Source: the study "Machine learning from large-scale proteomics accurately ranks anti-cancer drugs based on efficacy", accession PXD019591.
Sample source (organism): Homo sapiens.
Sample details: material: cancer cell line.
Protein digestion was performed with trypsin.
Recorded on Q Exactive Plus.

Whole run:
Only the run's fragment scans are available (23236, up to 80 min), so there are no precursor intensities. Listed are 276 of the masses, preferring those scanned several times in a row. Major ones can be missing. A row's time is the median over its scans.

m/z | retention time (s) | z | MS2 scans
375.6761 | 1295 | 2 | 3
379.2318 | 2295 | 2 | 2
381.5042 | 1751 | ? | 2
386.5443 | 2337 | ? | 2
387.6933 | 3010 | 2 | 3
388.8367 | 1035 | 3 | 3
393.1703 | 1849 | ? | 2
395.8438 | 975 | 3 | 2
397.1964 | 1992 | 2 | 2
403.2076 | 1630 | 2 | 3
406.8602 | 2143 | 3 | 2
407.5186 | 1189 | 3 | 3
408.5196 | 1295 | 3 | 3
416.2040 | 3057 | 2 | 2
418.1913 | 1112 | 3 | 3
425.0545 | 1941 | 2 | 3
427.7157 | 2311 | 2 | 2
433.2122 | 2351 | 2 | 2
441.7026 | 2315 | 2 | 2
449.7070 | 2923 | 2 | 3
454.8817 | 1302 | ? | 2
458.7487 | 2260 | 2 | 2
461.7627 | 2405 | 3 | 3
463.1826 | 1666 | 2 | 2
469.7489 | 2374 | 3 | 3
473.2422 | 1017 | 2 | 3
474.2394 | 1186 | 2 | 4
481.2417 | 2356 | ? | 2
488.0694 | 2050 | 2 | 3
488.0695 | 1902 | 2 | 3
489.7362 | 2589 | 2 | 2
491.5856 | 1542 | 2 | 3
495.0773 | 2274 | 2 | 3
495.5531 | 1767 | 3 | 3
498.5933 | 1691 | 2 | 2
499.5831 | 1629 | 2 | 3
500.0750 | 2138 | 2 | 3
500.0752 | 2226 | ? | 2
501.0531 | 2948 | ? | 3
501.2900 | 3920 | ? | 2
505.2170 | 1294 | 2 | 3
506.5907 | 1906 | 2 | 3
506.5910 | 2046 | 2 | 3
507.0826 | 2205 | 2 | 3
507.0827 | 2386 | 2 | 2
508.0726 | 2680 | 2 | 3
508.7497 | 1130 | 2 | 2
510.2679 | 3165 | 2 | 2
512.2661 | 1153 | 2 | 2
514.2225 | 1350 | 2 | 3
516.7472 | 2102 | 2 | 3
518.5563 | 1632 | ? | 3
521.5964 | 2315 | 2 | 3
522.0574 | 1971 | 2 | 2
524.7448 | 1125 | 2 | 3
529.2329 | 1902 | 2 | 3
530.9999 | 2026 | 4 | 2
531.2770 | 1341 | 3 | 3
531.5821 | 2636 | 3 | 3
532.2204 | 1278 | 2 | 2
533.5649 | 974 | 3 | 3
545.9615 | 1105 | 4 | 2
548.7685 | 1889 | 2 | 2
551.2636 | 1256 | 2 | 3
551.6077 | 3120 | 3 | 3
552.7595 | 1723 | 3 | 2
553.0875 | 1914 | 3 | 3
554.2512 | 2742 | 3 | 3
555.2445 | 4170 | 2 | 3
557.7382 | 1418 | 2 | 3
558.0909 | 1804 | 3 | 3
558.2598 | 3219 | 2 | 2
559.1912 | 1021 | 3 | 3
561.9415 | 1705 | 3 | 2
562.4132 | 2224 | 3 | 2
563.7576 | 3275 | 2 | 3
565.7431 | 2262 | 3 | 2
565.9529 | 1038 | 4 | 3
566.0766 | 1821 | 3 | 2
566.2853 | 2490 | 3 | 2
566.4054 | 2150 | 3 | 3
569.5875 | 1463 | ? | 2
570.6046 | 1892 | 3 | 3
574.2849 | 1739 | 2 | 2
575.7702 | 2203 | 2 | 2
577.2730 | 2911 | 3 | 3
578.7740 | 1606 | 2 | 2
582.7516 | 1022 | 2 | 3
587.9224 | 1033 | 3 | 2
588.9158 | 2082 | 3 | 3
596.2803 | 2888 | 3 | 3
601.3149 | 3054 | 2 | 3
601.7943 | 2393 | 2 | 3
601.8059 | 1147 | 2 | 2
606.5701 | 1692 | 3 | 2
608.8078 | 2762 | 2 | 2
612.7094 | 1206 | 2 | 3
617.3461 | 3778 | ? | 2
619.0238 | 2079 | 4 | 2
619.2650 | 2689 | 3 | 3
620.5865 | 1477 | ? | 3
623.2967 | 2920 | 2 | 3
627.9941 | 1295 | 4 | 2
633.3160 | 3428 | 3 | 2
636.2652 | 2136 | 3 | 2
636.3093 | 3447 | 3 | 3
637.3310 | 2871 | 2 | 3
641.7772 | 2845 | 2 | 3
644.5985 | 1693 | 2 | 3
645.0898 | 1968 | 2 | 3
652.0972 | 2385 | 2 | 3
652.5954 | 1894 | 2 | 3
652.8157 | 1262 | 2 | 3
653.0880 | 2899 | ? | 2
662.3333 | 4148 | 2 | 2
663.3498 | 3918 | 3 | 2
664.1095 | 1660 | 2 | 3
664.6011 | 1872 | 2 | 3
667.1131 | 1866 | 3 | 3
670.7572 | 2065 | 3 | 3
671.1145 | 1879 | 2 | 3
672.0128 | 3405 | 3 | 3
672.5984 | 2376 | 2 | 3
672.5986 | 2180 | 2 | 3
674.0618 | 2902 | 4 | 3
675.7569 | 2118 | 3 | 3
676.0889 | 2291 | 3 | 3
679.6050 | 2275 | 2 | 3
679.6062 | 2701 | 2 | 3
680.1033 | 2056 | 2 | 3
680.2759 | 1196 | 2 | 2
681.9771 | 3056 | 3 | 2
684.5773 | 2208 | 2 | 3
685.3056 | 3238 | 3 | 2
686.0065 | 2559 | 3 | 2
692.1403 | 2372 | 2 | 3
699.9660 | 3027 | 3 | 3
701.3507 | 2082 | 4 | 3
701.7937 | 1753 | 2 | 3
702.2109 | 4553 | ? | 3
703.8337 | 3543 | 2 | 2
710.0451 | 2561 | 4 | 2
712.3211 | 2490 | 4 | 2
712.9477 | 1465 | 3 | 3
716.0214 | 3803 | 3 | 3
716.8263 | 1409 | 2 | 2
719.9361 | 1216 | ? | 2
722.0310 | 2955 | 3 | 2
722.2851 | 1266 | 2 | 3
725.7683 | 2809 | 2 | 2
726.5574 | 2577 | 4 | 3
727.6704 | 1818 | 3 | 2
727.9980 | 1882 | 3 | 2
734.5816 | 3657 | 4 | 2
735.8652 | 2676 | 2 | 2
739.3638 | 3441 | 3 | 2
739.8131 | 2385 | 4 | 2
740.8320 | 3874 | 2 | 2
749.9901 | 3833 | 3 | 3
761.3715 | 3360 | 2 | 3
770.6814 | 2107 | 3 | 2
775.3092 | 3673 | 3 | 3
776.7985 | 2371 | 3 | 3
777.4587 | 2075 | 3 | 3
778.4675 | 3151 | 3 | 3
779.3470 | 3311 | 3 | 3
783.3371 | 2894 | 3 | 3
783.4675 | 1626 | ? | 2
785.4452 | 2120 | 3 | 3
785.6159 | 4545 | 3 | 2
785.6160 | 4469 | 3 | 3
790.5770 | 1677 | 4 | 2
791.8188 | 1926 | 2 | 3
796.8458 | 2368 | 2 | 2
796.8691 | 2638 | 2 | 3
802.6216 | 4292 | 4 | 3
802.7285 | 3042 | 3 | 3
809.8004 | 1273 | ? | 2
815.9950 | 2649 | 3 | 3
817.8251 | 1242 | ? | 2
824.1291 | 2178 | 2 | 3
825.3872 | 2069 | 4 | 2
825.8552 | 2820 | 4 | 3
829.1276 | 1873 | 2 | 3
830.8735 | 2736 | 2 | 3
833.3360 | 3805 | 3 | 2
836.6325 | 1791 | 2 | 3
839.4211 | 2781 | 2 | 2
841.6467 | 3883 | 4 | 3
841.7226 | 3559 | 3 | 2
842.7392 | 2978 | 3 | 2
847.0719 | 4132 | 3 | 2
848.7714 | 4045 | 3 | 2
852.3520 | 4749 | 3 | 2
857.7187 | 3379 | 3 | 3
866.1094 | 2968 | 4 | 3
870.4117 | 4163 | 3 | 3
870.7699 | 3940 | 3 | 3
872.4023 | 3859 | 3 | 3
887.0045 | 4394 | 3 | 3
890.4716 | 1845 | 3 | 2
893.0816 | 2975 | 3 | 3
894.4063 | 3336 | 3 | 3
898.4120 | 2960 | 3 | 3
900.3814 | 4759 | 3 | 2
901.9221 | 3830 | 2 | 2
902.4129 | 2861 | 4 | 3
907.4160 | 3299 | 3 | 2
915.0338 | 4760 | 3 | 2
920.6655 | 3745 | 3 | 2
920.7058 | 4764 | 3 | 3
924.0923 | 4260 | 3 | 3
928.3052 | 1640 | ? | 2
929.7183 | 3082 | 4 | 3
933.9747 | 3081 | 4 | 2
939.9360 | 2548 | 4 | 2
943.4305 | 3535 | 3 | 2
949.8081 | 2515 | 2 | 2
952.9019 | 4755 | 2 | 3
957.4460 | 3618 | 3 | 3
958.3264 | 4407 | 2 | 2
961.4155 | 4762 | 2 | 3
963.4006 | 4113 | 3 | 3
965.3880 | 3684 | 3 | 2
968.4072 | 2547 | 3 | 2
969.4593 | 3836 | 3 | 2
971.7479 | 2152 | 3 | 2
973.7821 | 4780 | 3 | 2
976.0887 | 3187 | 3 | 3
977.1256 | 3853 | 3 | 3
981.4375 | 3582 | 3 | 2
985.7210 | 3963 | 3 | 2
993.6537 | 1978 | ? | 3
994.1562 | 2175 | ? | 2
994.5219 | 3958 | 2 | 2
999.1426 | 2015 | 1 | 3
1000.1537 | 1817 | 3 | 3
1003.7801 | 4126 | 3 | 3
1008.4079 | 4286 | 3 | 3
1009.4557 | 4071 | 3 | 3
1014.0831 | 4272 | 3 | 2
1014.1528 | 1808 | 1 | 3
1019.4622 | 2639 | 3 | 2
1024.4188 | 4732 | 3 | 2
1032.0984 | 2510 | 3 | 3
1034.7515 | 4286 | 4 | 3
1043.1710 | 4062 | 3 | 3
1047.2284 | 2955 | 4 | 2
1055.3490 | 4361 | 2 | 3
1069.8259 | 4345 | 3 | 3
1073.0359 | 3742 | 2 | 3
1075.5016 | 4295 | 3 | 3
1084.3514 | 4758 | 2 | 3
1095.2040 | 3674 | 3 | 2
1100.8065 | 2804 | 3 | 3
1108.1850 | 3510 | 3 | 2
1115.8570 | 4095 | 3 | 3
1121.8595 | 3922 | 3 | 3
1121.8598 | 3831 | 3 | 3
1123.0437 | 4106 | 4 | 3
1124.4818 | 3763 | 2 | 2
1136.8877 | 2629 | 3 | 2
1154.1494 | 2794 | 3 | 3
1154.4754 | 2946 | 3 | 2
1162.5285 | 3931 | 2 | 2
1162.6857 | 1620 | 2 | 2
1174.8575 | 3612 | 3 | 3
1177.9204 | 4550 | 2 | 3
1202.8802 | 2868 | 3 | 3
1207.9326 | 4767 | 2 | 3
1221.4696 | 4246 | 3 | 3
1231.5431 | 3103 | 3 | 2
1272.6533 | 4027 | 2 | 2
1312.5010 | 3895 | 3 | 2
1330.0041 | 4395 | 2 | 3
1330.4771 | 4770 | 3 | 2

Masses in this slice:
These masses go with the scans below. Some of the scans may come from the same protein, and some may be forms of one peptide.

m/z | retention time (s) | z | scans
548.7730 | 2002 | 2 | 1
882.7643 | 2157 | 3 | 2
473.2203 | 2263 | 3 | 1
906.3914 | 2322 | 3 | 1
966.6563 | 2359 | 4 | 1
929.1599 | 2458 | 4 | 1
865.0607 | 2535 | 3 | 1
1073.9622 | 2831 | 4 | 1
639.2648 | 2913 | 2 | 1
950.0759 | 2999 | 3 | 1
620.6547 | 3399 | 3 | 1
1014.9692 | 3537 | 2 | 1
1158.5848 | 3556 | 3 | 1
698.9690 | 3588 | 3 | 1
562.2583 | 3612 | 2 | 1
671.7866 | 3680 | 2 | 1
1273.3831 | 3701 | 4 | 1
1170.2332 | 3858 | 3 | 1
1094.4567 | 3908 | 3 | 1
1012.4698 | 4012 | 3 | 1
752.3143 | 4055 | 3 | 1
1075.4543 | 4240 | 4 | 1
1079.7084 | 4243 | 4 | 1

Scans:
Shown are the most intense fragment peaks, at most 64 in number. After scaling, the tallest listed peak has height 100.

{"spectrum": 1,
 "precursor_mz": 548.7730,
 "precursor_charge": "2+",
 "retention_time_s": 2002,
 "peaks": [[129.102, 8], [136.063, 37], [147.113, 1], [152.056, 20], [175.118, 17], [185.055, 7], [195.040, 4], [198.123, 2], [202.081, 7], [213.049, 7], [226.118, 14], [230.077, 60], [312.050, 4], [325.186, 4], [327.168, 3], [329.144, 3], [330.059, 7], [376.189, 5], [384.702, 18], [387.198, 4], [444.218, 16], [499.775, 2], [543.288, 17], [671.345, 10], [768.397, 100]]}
Peak identities:
y1 +R	175.118
y3 +PD	387.198
y4 +G	444.218
y5 +V	543.288
y6 +Q	671.345
y7 +P	768.397
y7^2	384.702
b2 +DN	230.077
b3 +V	329.144
y6-H2O^2	327.168
y7-NH3^2	376.189
b2-NH3	213.049
a2	202.081
int. PQ-CO	198.123
int. PQ	226.118
int. VPQ	325.186
Call: DNVPQVGPDR 99%
Protein: Eukaryotic translation initiation factor 3 subunit B (EIF3B, P55884)

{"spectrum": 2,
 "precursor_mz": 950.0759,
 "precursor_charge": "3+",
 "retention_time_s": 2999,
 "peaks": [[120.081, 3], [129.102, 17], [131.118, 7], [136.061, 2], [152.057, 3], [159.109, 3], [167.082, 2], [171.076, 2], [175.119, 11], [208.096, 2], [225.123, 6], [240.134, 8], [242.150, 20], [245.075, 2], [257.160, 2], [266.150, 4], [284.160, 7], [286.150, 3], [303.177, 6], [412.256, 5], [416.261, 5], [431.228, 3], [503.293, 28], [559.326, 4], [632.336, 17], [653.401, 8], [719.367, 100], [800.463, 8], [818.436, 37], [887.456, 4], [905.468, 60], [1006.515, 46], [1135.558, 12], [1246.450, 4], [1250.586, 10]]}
Peak identities:
y1 +R	175.119
y2 +Q	303.177
y3 +L	416.261
y4 +S	503.293
y5 +E	632.336
y6 +S	719.367
y7 +V	818.436
y8 +S	905.468
y9 +T	1006.515
y10 +E	1135.558
y11 +D	1250.586
b2 +LQ	242.150
b6	653.401
b7 +F	800.463
y2-NH3	286.150
y8-H2O	887.456
b2-NH3	225.123
int. DE	245.075
int. QK	257.160
int. PSV-H2O	266.150
int. PSV	284.160
int. KPSV	412.256
int. PSVF	431.228
imm F	120.081
Call: LQKPSVFGNDS[Phospho]DDDDETSVSESLQR 98%
Protein: Nuclear speckle splicing regulatory protein 1 (NSRP1, Q9H0G5)

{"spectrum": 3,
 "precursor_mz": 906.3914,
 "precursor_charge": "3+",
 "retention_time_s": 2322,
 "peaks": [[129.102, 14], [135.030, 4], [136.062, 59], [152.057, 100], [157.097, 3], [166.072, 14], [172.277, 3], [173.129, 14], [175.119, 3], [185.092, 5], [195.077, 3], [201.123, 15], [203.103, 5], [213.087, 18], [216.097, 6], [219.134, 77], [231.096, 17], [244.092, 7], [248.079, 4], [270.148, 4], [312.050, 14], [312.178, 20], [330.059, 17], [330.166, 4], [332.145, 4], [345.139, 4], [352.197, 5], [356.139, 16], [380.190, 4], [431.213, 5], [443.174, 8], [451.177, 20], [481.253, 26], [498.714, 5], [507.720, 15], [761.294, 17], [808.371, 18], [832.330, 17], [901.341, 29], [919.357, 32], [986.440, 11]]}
Peak identities:
y2 +TV	219.134
b3 +MSH	356.139
b4 +S	443.174
b8	761.294
b9 +A	832.330
b10 +S	919.357
y2-H2O	201.123
y3-H2O	330.166
y4-H2O	431.213
b4-H2O^2	213.087
b10-H2O	901.341
b10-H2O^2	451.177
b11-H2O^2	507.720
int. ET-CO	203.103
int. SQ	216.097
int. ET	231.096
int. DQ	244.092
int. TET	332.145
int. TDQ	345.139
Call: MSHSSSGSASLSQVS[Phospho]PGKETDQTETV 50%; anything else 50%
Protein: Transcription factor SPT20 homolog (SUPT20H, Q8NEM7), if the peptide is right

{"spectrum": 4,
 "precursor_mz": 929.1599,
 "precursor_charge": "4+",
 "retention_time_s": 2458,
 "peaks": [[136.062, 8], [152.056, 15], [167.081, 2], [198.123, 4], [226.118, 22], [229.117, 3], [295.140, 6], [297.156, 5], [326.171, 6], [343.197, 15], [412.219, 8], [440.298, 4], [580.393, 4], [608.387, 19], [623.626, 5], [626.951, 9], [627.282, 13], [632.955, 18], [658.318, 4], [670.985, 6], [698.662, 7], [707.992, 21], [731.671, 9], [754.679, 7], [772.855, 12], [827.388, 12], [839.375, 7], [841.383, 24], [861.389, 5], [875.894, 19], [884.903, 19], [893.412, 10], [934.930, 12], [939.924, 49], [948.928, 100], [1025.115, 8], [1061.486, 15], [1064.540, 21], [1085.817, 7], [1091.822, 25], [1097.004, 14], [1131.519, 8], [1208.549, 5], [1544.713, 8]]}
Peak identities:
y3 +PQV	343.197
y7	861.389
b4	440.298
b6 +PA	608.387
b10	1064.540
b13^2 +GGH	658.318
b15 +ND	1544.713
b15^2	772.855
b16^2 +H	841.383
b17^2 +S	884.903
b18^2 +Q	948.928
b18^3	632.955
b20^2 +PQ	1061.486
b20^3	707.992
b21^2 +A	1097.004
b21^3	731.671
y2-NH3	229.117
y3-NH3	326.171
y4-H3PO4	412.219
y11-H3PO4	1208.549
b17-H2O^2	875.894
b18-H2O^2	939.924
b22-H2O^2	1131.519
a6	580.393
int. QP-CO	198.123
int. QP	226.118
int. PQA	297.156
Call: RLLGPAPEDDGGHNDHSQPQASQDQDSHTLS[Phospho]PQV 75%; RLLGPAPEDDGGHNDHSQPQASQDQDSHT[Phospho]LSPQV 5%; anything else 20%
Protein: Zinc finger protein 592 (ZNF592, Q92610), if the peptide is right

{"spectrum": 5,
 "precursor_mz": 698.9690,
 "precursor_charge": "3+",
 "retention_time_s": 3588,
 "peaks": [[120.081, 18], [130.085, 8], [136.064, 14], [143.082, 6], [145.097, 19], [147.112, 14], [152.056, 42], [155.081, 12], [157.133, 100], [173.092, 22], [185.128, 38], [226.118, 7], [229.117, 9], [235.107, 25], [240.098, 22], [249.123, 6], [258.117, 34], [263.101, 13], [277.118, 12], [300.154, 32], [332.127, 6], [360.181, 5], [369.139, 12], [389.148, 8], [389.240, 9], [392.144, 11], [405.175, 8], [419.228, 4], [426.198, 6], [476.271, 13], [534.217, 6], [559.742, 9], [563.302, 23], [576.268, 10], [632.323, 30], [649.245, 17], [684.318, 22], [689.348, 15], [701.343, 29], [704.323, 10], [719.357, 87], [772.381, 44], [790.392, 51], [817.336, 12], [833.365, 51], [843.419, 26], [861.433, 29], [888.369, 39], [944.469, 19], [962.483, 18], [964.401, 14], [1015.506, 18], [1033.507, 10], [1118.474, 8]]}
Peak identities:
y1 +K	147.112
y3 +LE	389.240
y4 +S	476.271
y5 +S	563.302
y7 +SS[Phospho]	817.336
y8 +A	888.369
b2 +AL	185.128
b3 +D	300.154
b5 +FE	576.268
b6 +Q	704.323
b7 +E	833.365
b8 +M	964.401
y1-NH3	130.085
y6-H3PO4	632.323
y7-H3PO4	719.357
y7-H3PO4^2	360.181
y8-H3PO4	790.392
y9-H3PO4	861.433
y10-H3PO4	962.483
y11-H3PO4	1033.507
b10-H2O	1118.474
a2	157.133
int. AA	143.082
int. AT-CO	145.097
int. AT-H2O	155.081
int. AT	173.092
int. LD	229.117
int. DF-CO	235.107
int. FE-CO	249.123
int. DF	263.101
int. FE	277.118
int. EMA	332.127
int. QEM	389.148
int. DFE	392.144
int. FEQ	405.175
int. FEQE	534.217
imm F	120.081
Call: ALDFEQEMATAASS[Phospho]SSLEK 95%
Protein: Actin, cytoplasmic 2 (ACTG1, P63261) (or a close relative)

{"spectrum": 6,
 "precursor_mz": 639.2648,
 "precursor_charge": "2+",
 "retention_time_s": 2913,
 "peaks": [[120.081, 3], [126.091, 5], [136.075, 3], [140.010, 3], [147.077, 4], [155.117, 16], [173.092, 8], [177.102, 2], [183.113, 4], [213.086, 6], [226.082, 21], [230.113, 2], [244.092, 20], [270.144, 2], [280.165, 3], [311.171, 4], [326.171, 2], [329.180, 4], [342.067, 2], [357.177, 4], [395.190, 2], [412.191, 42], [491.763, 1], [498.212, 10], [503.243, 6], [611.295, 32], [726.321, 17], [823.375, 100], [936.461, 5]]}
Peak identities:
y3 +C[Carbamidomethyl]YR	498.212
y4 +I	611.295
y5 +D	726.321
y6 +P	823.375
y6^2	412.191
y7 +L	936.461
b3 +SSS[Phospho]	342.067
y8-H3PO4^2	503.243
b3-H3PO4	244.092
b4-H3PO4	357.177
a2	147.077
int. PD	213.086
int. LPD	326.171
imm Y	136.075
Call: SSS[Phospho]LPDIC[Carbamidomethyl]YR 75%; SS[Phospho]SLPDIC[Carbamidomethyl]YR 15%; S[Phospho]SSLPDIC[Carbamidomethyl]YR 10%
Protein: CCHC-type zinc finger nucleic acid binding protein (CNBP, P62633)

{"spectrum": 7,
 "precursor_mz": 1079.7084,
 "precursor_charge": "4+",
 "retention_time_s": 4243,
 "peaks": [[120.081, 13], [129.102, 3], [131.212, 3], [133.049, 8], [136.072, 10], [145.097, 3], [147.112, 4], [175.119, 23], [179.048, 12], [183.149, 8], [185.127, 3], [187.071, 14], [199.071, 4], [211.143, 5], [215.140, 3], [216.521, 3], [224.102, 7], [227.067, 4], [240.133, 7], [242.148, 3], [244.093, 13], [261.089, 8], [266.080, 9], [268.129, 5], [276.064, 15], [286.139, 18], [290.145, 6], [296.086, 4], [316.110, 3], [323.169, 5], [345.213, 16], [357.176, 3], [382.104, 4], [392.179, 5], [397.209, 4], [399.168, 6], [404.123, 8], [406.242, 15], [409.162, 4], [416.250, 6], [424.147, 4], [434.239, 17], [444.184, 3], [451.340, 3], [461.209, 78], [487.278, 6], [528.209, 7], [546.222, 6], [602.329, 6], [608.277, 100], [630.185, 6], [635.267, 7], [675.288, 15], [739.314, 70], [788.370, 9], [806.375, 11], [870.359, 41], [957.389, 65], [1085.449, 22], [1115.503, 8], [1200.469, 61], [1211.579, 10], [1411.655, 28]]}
Peak identities:
y1 +R	175.119
y2 +D	290.145
y4 +GN	461.209
y5 +F	608.277
y6 +M	739.314
y7 +M	870.359
y8 +S	957.389
y9 +Q	1085.449
y10 +D	1200.469
b2 +EG	187.071
b3 +V	286.139
b5 +ME	546.222
b7 +FL	806.375
y4-NH3	444.184
b3-H2O	268.129
b4-H2O	399.168
b5-H2O	528.209
b7-H2O	788.370
int. PL-CO	183.149
int. LA	185.127
int. PL	211.143
int. LQ	242.148
int. DQ	244.093
int. ME	261.089
int. DC[Carbamidomethyl]	276.064
int. DLQ	357.176
int. C[Carbamidomethyl]DQ	404.123
imm F	120.081
Call: EGVMEFLLANH[Oxidation]PLDC[Carbamidomethyl]PIC[Carbamidomethyl]DQGGEC[Carbamidomethyl]DLQDQSMMFGNDR isolated at M+1 65%; EGVMEFLLANHP[Oxidation]LDC[Carbamidomethyl]PIC[Carbamidomethyl]DQGGEC[Carbamidomethyl]DLQDQSMMFGNDR isolated at M+1 10%; EGVMEFLLANHPLDC[Carbamidomethyl]P[Oxidation]IC[Carbamidomethyl]DQGGEC[Carbamidomethyl]DLQDQSMMFGNDR isolated at M+1 10%
Protein: NADH-ubiquinone oxidoreductase 75 kDa subunit, mitochondrial (NDUFS1, P28331)

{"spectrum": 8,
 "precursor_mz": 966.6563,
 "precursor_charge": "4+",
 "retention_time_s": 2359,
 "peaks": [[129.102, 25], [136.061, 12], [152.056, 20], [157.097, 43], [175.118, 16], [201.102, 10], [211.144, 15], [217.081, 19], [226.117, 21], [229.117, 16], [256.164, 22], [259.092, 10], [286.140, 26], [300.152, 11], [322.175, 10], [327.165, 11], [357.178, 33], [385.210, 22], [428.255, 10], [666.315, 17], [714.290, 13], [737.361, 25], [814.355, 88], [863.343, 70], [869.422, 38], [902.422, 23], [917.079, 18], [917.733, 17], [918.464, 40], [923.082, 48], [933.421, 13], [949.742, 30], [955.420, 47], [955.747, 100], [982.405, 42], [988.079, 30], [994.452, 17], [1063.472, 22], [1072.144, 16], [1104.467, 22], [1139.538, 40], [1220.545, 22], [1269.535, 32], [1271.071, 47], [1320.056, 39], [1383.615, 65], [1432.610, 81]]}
Peak identities:
y1 +R	175.118
y3^2 +FE	226.117
y5 +SQ	666.315
y6 +A	737.361
y8 +QE	994.452
y14^2	863.343
y19^2	1104.467
y26^3	988.079
b2 +VG	157.097
b3 +V	256.164
b4 +E	385.210
b9	902.422
y9-H3PO4	1063.472
y14-H3PO4^2	814.355
y23-H3PO4^2	1269.535
y24-H3PO4^2	1320.056
y26-H3PO4^2	1432.610
b19-NH3^2	982.405
a2	129.102
int. SE	217.081
int. VE	229.117
int. EE	259.092
int. GVE	286.140
int. VEA	300.152
int. TPQ	327.165
int. GVEA	357.178
Call: VGVEASEETPQTSSSS[Phospho]ARPGTPSDHQS[Phospho]QEASQFER 20%; VGVEASEETPQTSS[Phospho]SSARPGTPSDHQS[Phospho]QEASQFER 20%; VGVEASEETPQTS[Phospho]SSSARPGTPSDHQS[Phospho]QEASQFER 20%; VGVEASEETPQTSSS[Phospho]SARPGTPSDHQS[Phospho]QEASQFER 15%; anything else 25%
Protein: GRB10-interacting GYF protein 2 (GIGYF2, Q6Y7W6), if the peptide is right

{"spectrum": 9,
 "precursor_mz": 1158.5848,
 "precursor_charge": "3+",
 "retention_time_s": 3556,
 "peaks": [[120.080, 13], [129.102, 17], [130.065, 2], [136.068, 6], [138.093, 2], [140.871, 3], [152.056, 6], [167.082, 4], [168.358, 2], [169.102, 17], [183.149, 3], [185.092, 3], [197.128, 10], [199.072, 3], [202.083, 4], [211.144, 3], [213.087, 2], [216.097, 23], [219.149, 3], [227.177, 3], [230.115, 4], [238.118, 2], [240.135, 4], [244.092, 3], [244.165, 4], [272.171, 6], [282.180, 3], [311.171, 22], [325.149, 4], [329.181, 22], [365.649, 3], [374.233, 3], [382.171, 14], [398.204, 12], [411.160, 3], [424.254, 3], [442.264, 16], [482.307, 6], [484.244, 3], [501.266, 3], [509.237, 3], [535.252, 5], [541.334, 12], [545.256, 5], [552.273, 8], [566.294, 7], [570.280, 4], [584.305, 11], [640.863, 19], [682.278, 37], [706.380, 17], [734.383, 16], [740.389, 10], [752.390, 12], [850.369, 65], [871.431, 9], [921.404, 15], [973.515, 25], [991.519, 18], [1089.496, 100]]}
Peak identities:
y2 +PK	244.165
y3 +S[Phospho]	411.160
y6 +PSS	682.278
y8 +PA	850.369
y9 +A	921.404
y11 +PA	1089.496
y11^2	545.256
b2 +SQ	216.097
b3 +L	329.181
b4 +L	442.264
b5 +V	541.334
b12^2	640.863
b13^2 +M	706.380
y1-H2O	129.102
y6-H3PO4	584.305
y8-H3PO4	752.390
y11-H3PO4	991.519
b2-NH3	199.072
b3-H2O	311.171
b4-H2O	424.254
int. PS-H2O	167.082
int. PI-CO	183.149
int. PS	185.092
int. PV	197.128
int. NS	202.083
int. PI	211.144
int. LL	227.177
int. APA	240.135
int. DQ	244.092
int. PVNS	398.204
imm F	120.080
Call: SQLLVKPISADQMFVSAPVNSTAPAAPAPSSS[Phospho]PK 80%; SQLLVKPISADQMFVSAPVNSTAPAAPAPSS[Phospho]SPK 5%; anything else 15%
Protein: Zinc finger protein 592 (ZNF592, Q92610)

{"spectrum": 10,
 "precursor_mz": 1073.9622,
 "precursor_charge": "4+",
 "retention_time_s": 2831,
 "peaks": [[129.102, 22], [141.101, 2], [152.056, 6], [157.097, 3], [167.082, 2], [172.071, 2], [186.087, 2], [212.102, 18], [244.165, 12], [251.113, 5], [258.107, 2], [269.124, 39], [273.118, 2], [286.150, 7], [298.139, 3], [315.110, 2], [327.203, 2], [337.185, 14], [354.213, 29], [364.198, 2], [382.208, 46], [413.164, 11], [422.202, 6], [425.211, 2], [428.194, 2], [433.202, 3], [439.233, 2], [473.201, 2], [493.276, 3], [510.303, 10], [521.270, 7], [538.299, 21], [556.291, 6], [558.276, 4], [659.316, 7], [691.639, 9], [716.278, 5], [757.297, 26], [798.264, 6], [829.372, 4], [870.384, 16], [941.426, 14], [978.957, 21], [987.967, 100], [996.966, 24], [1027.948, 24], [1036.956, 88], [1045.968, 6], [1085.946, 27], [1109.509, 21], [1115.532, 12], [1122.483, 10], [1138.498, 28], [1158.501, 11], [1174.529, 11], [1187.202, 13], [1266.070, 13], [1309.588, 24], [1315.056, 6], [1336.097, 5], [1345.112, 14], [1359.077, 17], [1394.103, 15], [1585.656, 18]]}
Peak identities:
b13^2	757.297
b17^2	941.426
y1-H2O	129.102
Call: GSRDC[Carbamidomethyl]SVC[Carbamidomethyl]FESEVIAALVPC[Carbamidomethyl]GHN[Deamidated]LFC[Carbamidomethyl]M[Oxidation]EC[Carbamidomethyl]ANRIC[Carbamidomethyl]EK 15%; GSRDC[Carbamidomethyl]SVC[Carbamidomethyl]FESEVIAALVPC[Carbamidomethyl]GHNLFC[Carbamidomethyl]M[Oxidation]EC[Carbamidomethyl]AN[Deamidated]RIC[Carbamidomethyl]EK 10%; anything else 75%
Protein: RNA-binding protein MEX3B (MEX3B, Q6ZN04), if the peptide is right

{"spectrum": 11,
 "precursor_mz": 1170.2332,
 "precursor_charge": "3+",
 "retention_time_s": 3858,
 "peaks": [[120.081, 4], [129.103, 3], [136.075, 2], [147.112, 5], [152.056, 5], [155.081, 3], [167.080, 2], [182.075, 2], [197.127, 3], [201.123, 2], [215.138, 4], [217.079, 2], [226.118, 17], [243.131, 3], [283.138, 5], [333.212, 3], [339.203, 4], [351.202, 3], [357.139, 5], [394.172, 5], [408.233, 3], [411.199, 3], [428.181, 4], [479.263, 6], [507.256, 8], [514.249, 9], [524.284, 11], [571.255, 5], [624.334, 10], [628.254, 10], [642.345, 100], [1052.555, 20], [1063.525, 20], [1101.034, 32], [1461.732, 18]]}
Peak identities:
y1 +K	147.112
y3 +SV	333.212
y6 +PPD	642.345
y21^2	1101.034
b4	283.138
b5 +Q	411.199
b6 +L	524.284
y1-H2O	129.103
y6-H2O	624.334
b5-NH3	394.172
b6-NH3	507.256
int. GP	155.081
int. PQ	226.118
int. PQL	339.203
int. PGSD	357.139
Call: GAGPQLLEELDNAPGSDAAELELAPART[Phospho]PPDSVK 40%; GAGPQLLEELDNAPGS[Phospho]DAAELELAPARTPPDSVK 20%; anything else 40%
Protein: Zinc finger HIT domain-containing protein 2 (ZNHIT2, Q9UHR6), if the peptide is right

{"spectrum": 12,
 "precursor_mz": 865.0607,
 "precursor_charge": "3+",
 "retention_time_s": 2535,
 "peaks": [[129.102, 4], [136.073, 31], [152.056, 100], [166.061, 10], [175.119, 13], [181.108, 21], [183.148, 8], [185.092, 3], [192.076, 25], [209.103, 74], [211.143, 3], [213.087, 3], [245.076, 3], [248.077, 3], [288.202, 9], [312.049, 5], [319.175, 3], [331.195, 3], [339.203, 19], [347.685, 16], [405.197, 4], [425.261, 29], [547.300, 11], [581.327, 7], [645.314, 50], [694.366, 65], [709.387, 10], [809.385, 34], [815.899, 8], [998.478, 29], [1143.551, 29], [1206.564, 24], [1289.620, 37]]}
Peak identities:
y1 +R	175.119
y2 +L	288.202
y3 +H	425.261
y5^2 +PD	319.175
y6 +G	694.366
y6^2	347.685
y7 +D	809.385
y7^2	405.197
b2 +AH	209.103
b5 +PLQ	547.300
b11	1206.564
y12-H3PO4	1289.620
y12-H3PO4^2	645.314
a2	181.108
int. PL-CO	183.148
int. DP-CO	185.092
int. PL	211.143
int. DP	213.087
int. PLQ	339.203
int. PLQLE	581.327
int. PLQLEQ	709.387
Call: AHPLQLEQSSDPS[Phospho]NSIDGPDHLR 60%; AHPLQLEQSSDPSNS[Phospho]IDGPDHLR 30%
Protein: Trafficking protein particle complex subunit 8 (TRAPPC8, Q9Y2L5)

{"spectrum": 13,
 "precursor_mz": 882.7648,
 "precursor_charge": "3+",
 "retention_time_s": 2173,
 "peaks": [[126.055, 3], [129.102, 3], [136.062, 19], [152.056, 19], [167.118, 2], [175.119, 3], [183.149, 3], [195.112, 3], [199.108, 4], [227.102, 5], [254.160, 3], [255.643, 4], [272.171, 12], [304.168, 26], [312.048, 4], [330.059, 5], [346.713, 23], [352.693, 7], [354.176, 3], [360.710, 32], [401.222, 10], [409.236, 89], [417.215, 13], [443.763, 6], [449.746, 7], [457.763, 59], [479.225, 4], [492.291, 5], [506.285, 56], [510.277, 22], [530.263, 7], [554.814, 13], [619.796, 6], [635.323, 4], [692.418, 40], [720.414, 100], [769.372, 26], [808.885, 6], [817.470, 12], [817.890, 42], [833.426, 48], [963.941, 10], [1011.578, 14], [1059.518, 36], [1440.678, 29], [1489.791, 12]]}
Peak identities:
y1 +R	175.119
y2 +P	272.171
y4 +PH	506.285
y5 +E	635.323
y7 +PT	833.426
y7^2	417.215
y9 +PE	1059.518
y9^2	530.263
y17^2	963.941
b2 +RP	254.160
b5 +GAQ	510.277
b5^2	255.643
b6^2 +P	304.168
b7 +L	720.414
b7^2	360.710
b8 +P	817.470
b9^2 +P	457.763
b10 +P	1011.578
b11^2 +P	554.814
y13-H3PO4	1440.678
y14-H3PO4^2	769.372
y15-H3PO4^2	817.890
b15-H3PO4	1489.791
a7	692.418
int. PP-CO	167.118
int. PP	195.112
int. PT	199.108
int. PE	227.102
int. PGAQ	354.176
Call: RPGAQPLPPPPPSQS[Phospho]PEPTEPHPR 85%; RPGAQPLPPPPPS[Phospho]QSPEPTEPHPR 10%
Protein: Methyl-CpG-binding domain protein 1 (MBD1, Q9UIS9)

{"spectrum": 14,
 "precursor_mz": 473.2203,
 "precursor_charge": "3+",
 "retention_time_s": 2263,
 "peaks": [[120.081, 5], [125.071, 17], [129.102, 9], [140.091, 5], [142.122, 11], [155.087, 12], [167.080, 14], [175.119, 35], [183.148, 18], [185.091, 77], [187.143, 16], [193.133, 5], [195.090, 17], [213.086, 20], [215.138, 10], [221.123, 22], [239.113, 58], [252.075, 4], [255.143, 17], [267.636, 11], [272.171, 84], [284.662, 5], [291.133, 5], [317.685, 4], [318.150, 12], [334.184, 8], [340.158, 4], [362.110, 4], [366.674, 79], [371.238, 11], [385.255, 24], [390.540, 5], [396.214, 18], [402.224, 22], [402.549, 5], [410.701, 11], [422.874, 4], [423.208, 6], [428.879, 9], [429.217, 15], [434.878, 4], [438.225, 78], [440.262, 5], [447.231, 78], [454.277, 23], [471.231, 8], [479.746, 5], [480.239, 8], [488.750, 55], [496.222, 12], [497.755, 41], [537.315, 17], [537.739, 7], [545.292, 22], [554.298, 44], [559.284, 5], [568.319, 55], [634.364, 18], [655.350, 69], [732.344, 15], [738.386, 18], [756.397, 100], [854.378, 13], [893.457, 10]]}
Peak identities:
y1 +R	175.119
y2 +P	272.171
y3 +L	385.255
y3^2	193.133
y7	854.378
y8^2 +H	496.222
y11^3 +PLT	434.878
b2 +DP	213.086
y2-NH3	255.143
y4-H3PO4	454.277
y5-H3PO4	568.319
y5-H3PO4^2	284.662
y6-H3PO4	655.350
y7-H3PO4	756.397
y8-H3PO4	893.457
y8-H3PO4^2	447.231
y9-H3PO4^2	497.755
y9-H2O^2	537.739
y10-H3PO4^2	554.298
a2	185.091
int. LT-CO	187.143
int. LT	215.138
int. TH	239.113
int. THT	340.158
Call: DPLTHTSNS[Phospho]LPR 99%
Protein: Spastin (SPAST, Q9UBP0)

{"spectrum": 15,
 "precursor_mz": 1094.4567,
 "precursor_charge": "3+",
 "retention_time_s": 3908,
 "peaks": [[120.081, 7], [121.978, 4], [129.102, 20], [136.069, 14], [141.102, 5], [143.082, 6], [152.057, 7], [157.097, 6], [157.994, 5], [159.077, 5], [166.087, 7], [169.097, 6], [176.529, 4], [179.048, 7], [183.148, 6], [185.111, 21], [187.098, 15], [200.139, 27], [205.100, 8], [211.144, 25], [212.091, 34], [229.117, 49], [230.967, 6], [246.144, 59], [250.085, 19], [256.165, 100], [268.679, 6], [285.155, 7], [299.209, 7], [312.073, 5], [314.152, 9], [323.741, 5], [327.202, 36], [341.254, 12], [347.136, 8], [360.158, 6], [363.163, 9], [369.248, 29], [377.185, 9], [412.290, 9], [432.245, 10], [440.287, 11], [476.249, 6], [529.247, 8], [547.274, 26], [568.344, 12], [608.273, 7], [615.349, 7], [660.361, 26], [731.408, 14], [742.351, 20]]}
Peak identities:
y2 +NI	246.144
y3 +M	377.185
b2 +AA	143.082
b3 +L	256.165
b4 +L	369.248
b5 +A	440.287
b6 +Q	568.344
b7 +Y	731.408
y2-NH3	229.117
y3-NH3	360.158
a4	341.254
a5	412.290
int. TMN	347.136
int. AQY	363.163
int. LAQY	476.249
Call: AALLAQYADVTDEEDEADEKDDS[Phospho]GATTMNI 50%; AALLAQYADVT[Phospho]DEEDEADEKDDSGATTMNI 20%; AALLAQYADVTDEEDEADEKDDSGAT[Phospho]TMNI 15%; anything else 15%
Protein: Coiled-coil domain-containing protein 43 (CCDC43, Q96MW1)

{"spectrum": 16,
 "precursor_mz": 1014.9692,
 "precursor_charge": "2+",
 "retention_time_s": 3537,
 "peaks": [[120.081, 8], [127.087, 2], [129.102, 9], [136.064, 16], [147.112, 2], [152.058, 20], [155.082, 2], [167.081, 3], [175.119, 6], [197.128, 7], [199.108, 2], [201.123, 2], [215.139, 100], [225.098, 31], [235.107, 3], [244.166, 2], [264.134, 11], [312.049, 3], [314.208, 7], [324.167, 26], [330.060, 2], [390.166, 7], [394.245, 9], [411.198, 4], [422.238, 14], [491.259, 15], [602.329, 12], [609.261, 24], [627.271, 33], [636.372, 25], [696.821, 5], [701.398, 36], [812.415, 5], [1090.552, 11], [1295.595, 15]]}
Peak identities:
y2 +PV	215.139
y3 +V	314.208
y6 +PPQ	636.372
b2 +SH	225.098
b3 +V	324.167
b4 +S	411.198
b6 +SE	627.271
y2-H2O	197.128
b6-H2O	609.261
b12-H3PO4	1295.595
b13-H3PO4^2	696.821
int. EPY	390.166
int. PPQV	422.238
Call: SHVSSEPYEPIS[Phospho]PPQVPV 90%
Protein: Nuclear receptor corepressor 1 (NCOR1, O75376)

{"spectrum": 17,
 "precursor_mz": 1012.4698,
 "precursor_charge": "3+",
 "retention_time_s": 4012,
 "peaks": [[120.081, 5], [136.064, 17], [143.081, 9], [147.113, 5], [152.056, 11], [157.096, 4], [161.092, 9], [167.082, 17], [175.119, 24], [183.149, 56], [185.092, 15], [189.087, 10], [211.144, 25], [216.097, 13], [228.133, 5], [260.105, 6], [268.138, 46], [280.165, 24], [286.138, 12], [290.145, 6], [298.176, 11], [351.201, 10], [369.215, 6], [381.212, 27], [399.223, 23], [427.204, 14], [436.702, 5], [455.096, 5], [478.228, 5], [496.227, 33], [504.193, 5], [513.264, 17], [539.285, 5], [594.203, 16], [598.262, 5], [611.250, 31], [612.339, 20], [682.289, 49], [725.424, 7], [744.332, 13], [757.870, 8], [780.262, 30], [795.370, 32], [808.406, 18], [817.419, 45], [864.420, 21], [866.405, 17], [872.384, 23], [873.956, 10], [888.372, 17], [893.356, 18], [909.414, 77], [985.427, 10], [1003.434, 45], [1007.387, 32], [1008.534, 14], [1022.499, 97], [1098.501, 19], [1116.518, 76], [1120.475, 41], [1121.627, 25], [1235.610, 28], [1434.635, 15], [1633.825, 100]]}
Peak identities:
y1 +R	175.119
y2 +D	290.145
y3 +H	427.204
y4 +S[Phospho]	594.203
y6 +AD	780.262
y7 +L	893.356
y8 +N	1007.387
y8^2	504.193
y9 +I	1120.475
y12 +TNV	1434.635
y15^2 +PSI	866.405
y20^2	1116.518
b2 +ST	189.087
b3 +P	286.138
b4 +I	399.223
y4-H3PO4	496.227
y5-H3PO4	611.250
y6-H3PO4	682.289
y7-H3PO4	795.370
y8-H3PO4	909.414
y9-H3PO4	1022.499
y11-H3PO4	1235.610
y15-H3PO4	1633.825
y15-H3PO4^2	817.419
y16-H3PO4^2	873.956
b4-H2O	381.212
b6-H2O	539.285
a2	161.092
int. PS-CO	157.096
int. PS-H2O	167.082
int. PI-CO	183.149
int. PS	185.092
int. PI	211.144
int. TN	216.097
int. IN	228.133
int. GAM	260.105
int. LPS-H2O	280.165
int. LPS	298.176
int. TPIG	369.215
int. PSITN	513.264
Call: STPIGTSC[Carbamidomethyl]QGAMLPSITNVINLADS[Phospho]HDR 99%
Protein: Transformation/transcription domain-associated protein (TRRAP, Q9Y4A5)

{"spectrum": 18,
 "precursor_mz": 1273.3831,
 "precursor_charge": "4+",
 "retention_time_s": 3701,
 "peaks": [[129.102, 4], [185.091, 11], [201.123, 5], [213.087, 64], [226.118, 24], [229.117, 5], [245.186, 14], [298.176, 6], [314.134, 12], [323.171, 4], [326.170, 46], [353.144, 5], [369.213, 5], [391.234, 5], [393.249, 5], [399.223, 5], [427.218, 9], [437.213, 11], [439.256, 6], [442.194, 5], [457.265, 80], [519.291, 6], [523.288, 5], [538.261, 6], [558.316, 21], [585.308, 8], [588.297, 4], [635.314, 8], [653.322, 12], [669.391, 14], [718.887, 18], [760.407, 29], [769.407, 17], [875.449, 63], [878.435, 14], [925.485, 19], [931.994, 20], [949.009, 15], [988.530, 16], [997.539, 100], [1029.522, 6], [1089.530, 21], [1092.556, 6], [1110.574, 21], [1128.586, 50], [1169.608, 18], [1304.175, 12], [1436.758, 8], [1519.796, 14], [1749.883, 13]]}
Peak identities: none
Call: no confident match

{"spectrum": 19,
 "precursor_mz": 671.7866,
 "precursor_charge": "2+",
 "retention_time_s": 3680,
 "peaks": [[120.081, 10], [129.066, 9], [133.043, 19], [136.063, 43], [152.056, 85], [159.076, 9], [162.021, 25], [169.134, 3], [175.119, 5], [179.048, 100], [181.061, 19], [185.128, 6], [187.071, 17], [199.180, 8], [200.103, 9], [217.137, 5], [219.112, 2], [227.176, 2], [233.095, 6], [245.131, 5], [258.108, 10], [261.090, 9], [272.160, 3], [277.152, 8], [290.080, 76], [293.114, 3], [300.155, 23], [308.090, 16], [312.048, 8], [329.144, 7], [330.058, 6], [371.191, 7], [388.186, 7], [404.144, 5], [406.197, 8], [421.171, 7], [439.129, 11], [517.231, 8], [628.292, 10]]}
Peak identities:
y1 +C[Carbamidomethyl]	179.048
y2 +E	308.090
y3 +M	439.129
b2 +DA	187.071
b3 +L	300.155
b4 +A	371.191
b6 +QE	628.292
y2-H2O	290.080
a2	159.076
a3	272.160
int. AL	185.128
int. AQ	200.103
int. LM-CO	217.137
int. ME-CO	233.095
int. LM	245.131
int. QE	258.108
int. ME	261.090
int. YL	277.152
int. EY	293.114
int. AQE	329.144
int. EYL-H2O	388.186
int. EYL	406.197
int. QEY	421.171
imm C(cam)	133.043
Call: DALAQEYLMEC[Carbamidomethyl] 99%
Protein: Vacuolar protein sorting-associated protein 35 (VPS35, Q96QK1)

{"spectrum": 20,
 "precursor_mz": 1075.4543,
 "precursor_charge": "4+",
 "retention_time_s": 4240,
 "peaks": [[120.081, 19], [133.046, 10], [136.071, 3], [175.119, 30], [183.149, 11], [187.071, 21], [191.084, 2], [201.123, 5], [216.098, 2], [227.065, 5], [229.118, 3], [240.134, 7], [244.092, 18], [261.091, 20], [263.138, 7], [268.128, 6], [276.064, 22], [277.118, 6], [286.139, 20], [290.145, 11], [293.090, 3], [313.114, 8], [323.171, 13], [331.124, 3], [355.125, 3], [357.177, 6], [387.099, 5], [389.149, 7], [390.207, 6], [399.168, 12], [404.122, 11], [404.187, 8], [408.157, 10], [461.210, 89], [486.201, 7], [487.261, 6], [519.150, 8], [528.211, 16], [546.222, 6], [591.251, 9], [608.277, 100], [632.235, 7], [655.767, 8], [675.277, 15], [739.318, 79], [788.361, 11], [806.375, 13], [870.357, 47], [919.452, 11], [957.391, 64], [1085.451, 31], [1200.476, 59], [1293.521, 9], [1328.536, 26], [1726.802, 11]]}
Peak identities:
y1 +R	175.119
y2 +D	290.145
y3 +N	404.187
y4 +G	461.210
y5 +F	608.277
y6 +M	739.318
y7 +M	870.357
y8 +S	957.391
y9 +Q	1085.451
y10 +D	1200.476
y11 +Q	1328.536
b2 +EG	187.071
b3 +V	286.139
b5 +ME	546.222
b7 +FL	806.375
b8 +L	919.452
b15	1726.802
y5-NH3	591.251
y11-H2O^2	655.767
b3-H2O	268.128
b4-H2O	399.168
b5-H2O	528.211
b6-H2O	675.277
b7-H2O	788.361
int. LD-CO	201.123
int. QS	216.098
int. LD	229.118
int. DQ	244.092
int. ME	261.091
int. DC[Carbamidomethyl]	276.064
int. EF	277.118
int. DQS-H2O	313.114
int. DQS	331.124
int. DLQ	357.177
int. LDC[Carbamidomethyl]	389.149
int. C[Carbamidomethyl]DQ	404.122
int. MEF	408.157
int. PLDC[Carbamidomethyl]	486.201
imm F	120.081
Call: EGVMEFLLANHPLDC[Carbamidomethyl]PIC[Carbamidomethyl]DQGGEC[Carbamidomethyl]DLQDQSMMFGNDR 90%
Protein: NADH-ubiquinone oxidoreductase 75 kDa subunit, mitochondrial (NDUFS1, P28331)

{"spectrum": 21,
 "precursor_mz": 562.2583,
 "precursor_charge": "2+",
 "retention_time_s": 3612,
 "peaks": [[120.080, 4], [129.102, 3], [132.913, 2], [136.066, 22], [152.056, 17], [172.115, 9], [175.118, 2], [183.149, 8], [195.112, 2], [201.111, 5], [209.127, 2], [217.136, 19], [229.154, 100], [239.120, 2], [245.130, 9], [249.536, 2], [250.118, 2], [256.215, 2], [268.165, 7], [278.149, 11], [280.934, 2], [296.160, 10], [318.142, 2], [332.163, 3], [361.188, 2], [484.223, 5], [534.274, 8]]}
Peak identities: none
Call: no peptide assigned

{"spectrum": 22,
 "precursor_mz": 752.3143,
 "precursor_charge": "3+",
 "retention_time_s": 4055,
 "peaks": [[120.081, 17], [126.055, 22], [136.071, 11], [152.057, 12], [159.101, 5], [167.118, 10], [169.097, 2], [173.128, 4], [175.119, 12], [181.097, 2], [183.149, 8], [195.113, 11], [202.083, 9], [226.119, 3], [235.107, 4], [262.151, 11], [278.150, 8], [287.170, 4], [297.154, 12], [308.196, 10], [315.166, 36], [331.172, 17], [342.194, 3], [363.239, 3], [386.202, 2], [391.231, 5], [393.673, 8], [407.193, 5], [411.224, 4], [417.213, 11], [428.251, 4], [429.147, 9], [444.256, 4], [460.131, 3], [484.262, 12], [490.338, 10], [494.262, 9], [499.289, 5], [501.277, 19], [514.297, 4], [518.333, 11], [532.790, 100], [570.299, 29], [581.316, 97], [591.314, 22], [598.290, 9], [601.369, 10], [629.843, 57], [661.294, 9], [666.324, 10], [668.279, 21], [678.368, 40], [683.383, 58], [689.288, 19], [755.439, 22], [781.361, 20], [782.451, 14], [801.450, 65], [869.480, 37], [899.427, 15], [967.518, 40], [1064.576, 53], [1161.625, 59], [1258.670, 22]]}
Peak identities:
y1 +R	175.119
y2 +S	262.151
y3 +S[Phospho]	429.147
b2 +NS	202.083
b3 +L	315.166
b4 +L	428.251
b5 +A	499.289
y3-H3PO4	331.172
y4-H3PO4	444.256
y5-H3PO4	501.277
y6-H3PO4	668.279
y7-H3PO4	781.361
b3-H2O	297.154
b4-NH3	411.224
a3	287.170
Call: NSLLAGGDDDTMSVIS[Phospho]GIS[Phospho]SR 85%; NSLLAGGDDDTMSVIS[Phospho]GISS[Phospho]R 10%
Protein: Cohesin subunit SA-2 (STAG2, Q8N3U4)

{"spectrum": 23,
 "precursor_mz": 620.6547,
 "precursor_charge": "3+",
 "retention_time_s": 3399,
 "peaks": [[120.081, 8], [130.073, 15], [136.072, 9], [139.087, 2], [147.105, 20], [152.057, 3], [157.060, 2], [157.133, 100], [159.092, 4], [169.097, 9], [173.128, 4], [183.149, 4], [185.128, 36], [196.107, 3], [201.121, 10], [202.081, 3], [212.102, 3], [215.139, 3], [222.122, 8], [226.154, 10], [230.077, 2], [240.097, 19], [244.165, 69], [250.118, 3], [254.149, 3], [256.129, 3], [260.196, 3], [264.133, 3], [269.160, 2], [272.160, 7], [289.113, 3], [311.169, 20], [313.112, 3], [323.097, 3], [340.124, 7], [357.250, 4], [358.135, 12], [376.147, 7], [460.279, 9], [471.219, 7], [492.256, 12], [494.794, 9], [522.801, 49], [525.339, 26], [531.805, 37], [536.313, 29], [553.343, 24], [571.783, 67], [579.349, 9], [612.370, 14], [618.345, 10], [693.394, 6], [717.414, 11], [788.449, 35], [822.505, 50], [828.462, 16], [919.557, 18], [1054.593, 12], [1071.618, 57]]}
Peak identities:
y2 +PK	244.165
y3 +L	357.250
y5 +PA	525.339
y6 +S	612.370
y8 +PL	822.505
y9 +P	919.557
y9^2	460.279
b2 +AL	185.128
b3 +S	272.160
y2-H2O	226.154
y10-H3PO4^2	494.794
b3-H2O	254.149
a2	157.133
int. SGG	202.081
int. SPA	256.129
int. SSGG	289.113
int. PLSPAL	579.349
Call: ALSSGGSITS[Phospho]PPLSPALPK 90%; ALSSGGSIT[Phospho]SPPLSPALPK 5%
Protein: GRB10-interacting GYF protein 2 (GIGYF2, Q6Y7W6)

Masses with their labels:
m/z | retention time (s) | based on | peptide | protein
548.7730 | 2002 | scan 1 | DNVPQVGPDR | EIF3B
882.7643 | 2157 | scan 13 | RPGAQPLPPPPPSQS[Phospho]PEPTEPHPR (site uncertain) | MBD1
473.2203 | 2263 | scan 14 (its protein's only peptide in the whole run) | DPLTHTSNS[Phospho]LPR | SPAST (rests on one peptide)
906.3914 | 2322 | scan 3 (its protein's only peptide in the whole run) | MSHSSSGSASLSQVS[Phospho]PGKETDQTETV (uncertain) | SUPT20H, if the peptide is right (rests on one peptide)
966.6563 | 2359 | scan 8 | VGVEASEETPQTSSSS[Phospho]ARPGTPSDHQS[Phospho]QEASQFER (only a guess) | GIGYF2, if the peptide is right
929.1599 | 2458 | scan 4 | RLLGPAPEDDGGHNDHSQPQASQDQDSHTLS[Phospho]PQV (uncertain) | ZNF592, if the peptide is right
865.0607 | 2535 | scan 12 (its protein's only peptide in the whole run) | AHPLQLEQSSDPS[Phospho]NSIDGPDHLR (site uncertain) | TRAPPC8 (rests on one peptide)
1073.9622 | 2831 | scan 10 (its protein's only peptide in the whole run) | GSRDC[Carbamidomethyl]SVC[Carbamidomethyl]FESEVIAALVPC[Carbamidomethyl]GHN[Deamidated]LFC[Carbamidomethyl]M[Oxidation]EC[Carbamidomethyl]ANRIC[Carbamidomethyl]EK (only a guess) | MEX3B, if the peptide is right (rests on one peptide)
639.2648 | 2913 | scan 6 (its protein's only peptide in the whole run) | SSS[Phospho]LPDIC[Carbamidomethyl]YR (site uncertain) | CNBP (rests on one peptide)
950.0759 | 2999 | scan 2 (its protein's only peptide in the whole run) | LQKPSVFGNDS[Phospho]DDDDETSVSESLQR | NSRP1 (rests on one peptide)
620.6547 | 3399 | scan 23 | ALSSGGSITS[Phospho]PPLSPALPK (site uncertain) | GIGYF2
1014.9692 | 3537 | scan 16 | SHVSSEPYEPIS[Phospho]PPQVPV | NCOR1
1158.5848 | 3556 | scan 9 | SQLLVKPISADQMFVSAPVNSTAPAAPAPSSS[Phospho]PK (site uncertain) | ZNF592
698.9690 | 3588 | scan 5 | ALDFEQEMATAASS[Phospho]SSLEK | ACTG1 (or a close relative)
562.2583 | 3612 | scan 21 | unassigned | -
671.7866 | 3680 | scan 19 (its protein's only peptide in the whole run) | DALAQEYLMEC[Carbamidomethyl] | VPS35 (rests on one peptide)
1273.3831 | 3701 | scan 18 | unassigned | -
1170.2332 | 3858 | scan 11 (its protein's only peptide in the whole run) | GAGPQLLEELDNAPGSDAAELELAPART[Phospho]PPDSVK (only a guess) | ZNHIT2, if the peptide is right (rests on one peptide)
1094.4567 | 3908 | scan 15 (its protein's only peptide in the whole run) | AALLAQYADVTDEEDEADEKDDS[Phospho]GATTMNI (site uncertain) | CCDC43 (rests on one peptide)
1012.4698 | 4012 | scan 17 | STPIGTSC[Carbamidomethyl]QGAMLPSITNVINLADS[Phospho]HDR | TRRAP
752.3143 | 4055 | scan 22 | NSLLAGGDDDTMSVIS[Phospho]GIS[Phospho]SR (site uncertain) | STAG2
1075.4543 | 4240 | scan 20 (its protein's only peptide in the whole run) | EGVMEFLLANHPLDC[Carbamidomethyl]PIC[Carbamidomethyl]DQGGEC[Carbamidomethyl]DLQDQSMMFGNDR | NDUFS1 (rests on one peptide)
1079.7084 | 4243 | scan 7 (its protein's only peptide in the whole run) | EGVMEFLLANH[Oxidation]PLDC[Carbamidomethyl]PIC[Carbamidomethyl]DQGGEC[Carbamidomethyl]DLQDQSMMFGNDR isolated at M+1 (site uncertain) | NDUFS1 (rests on one peptide)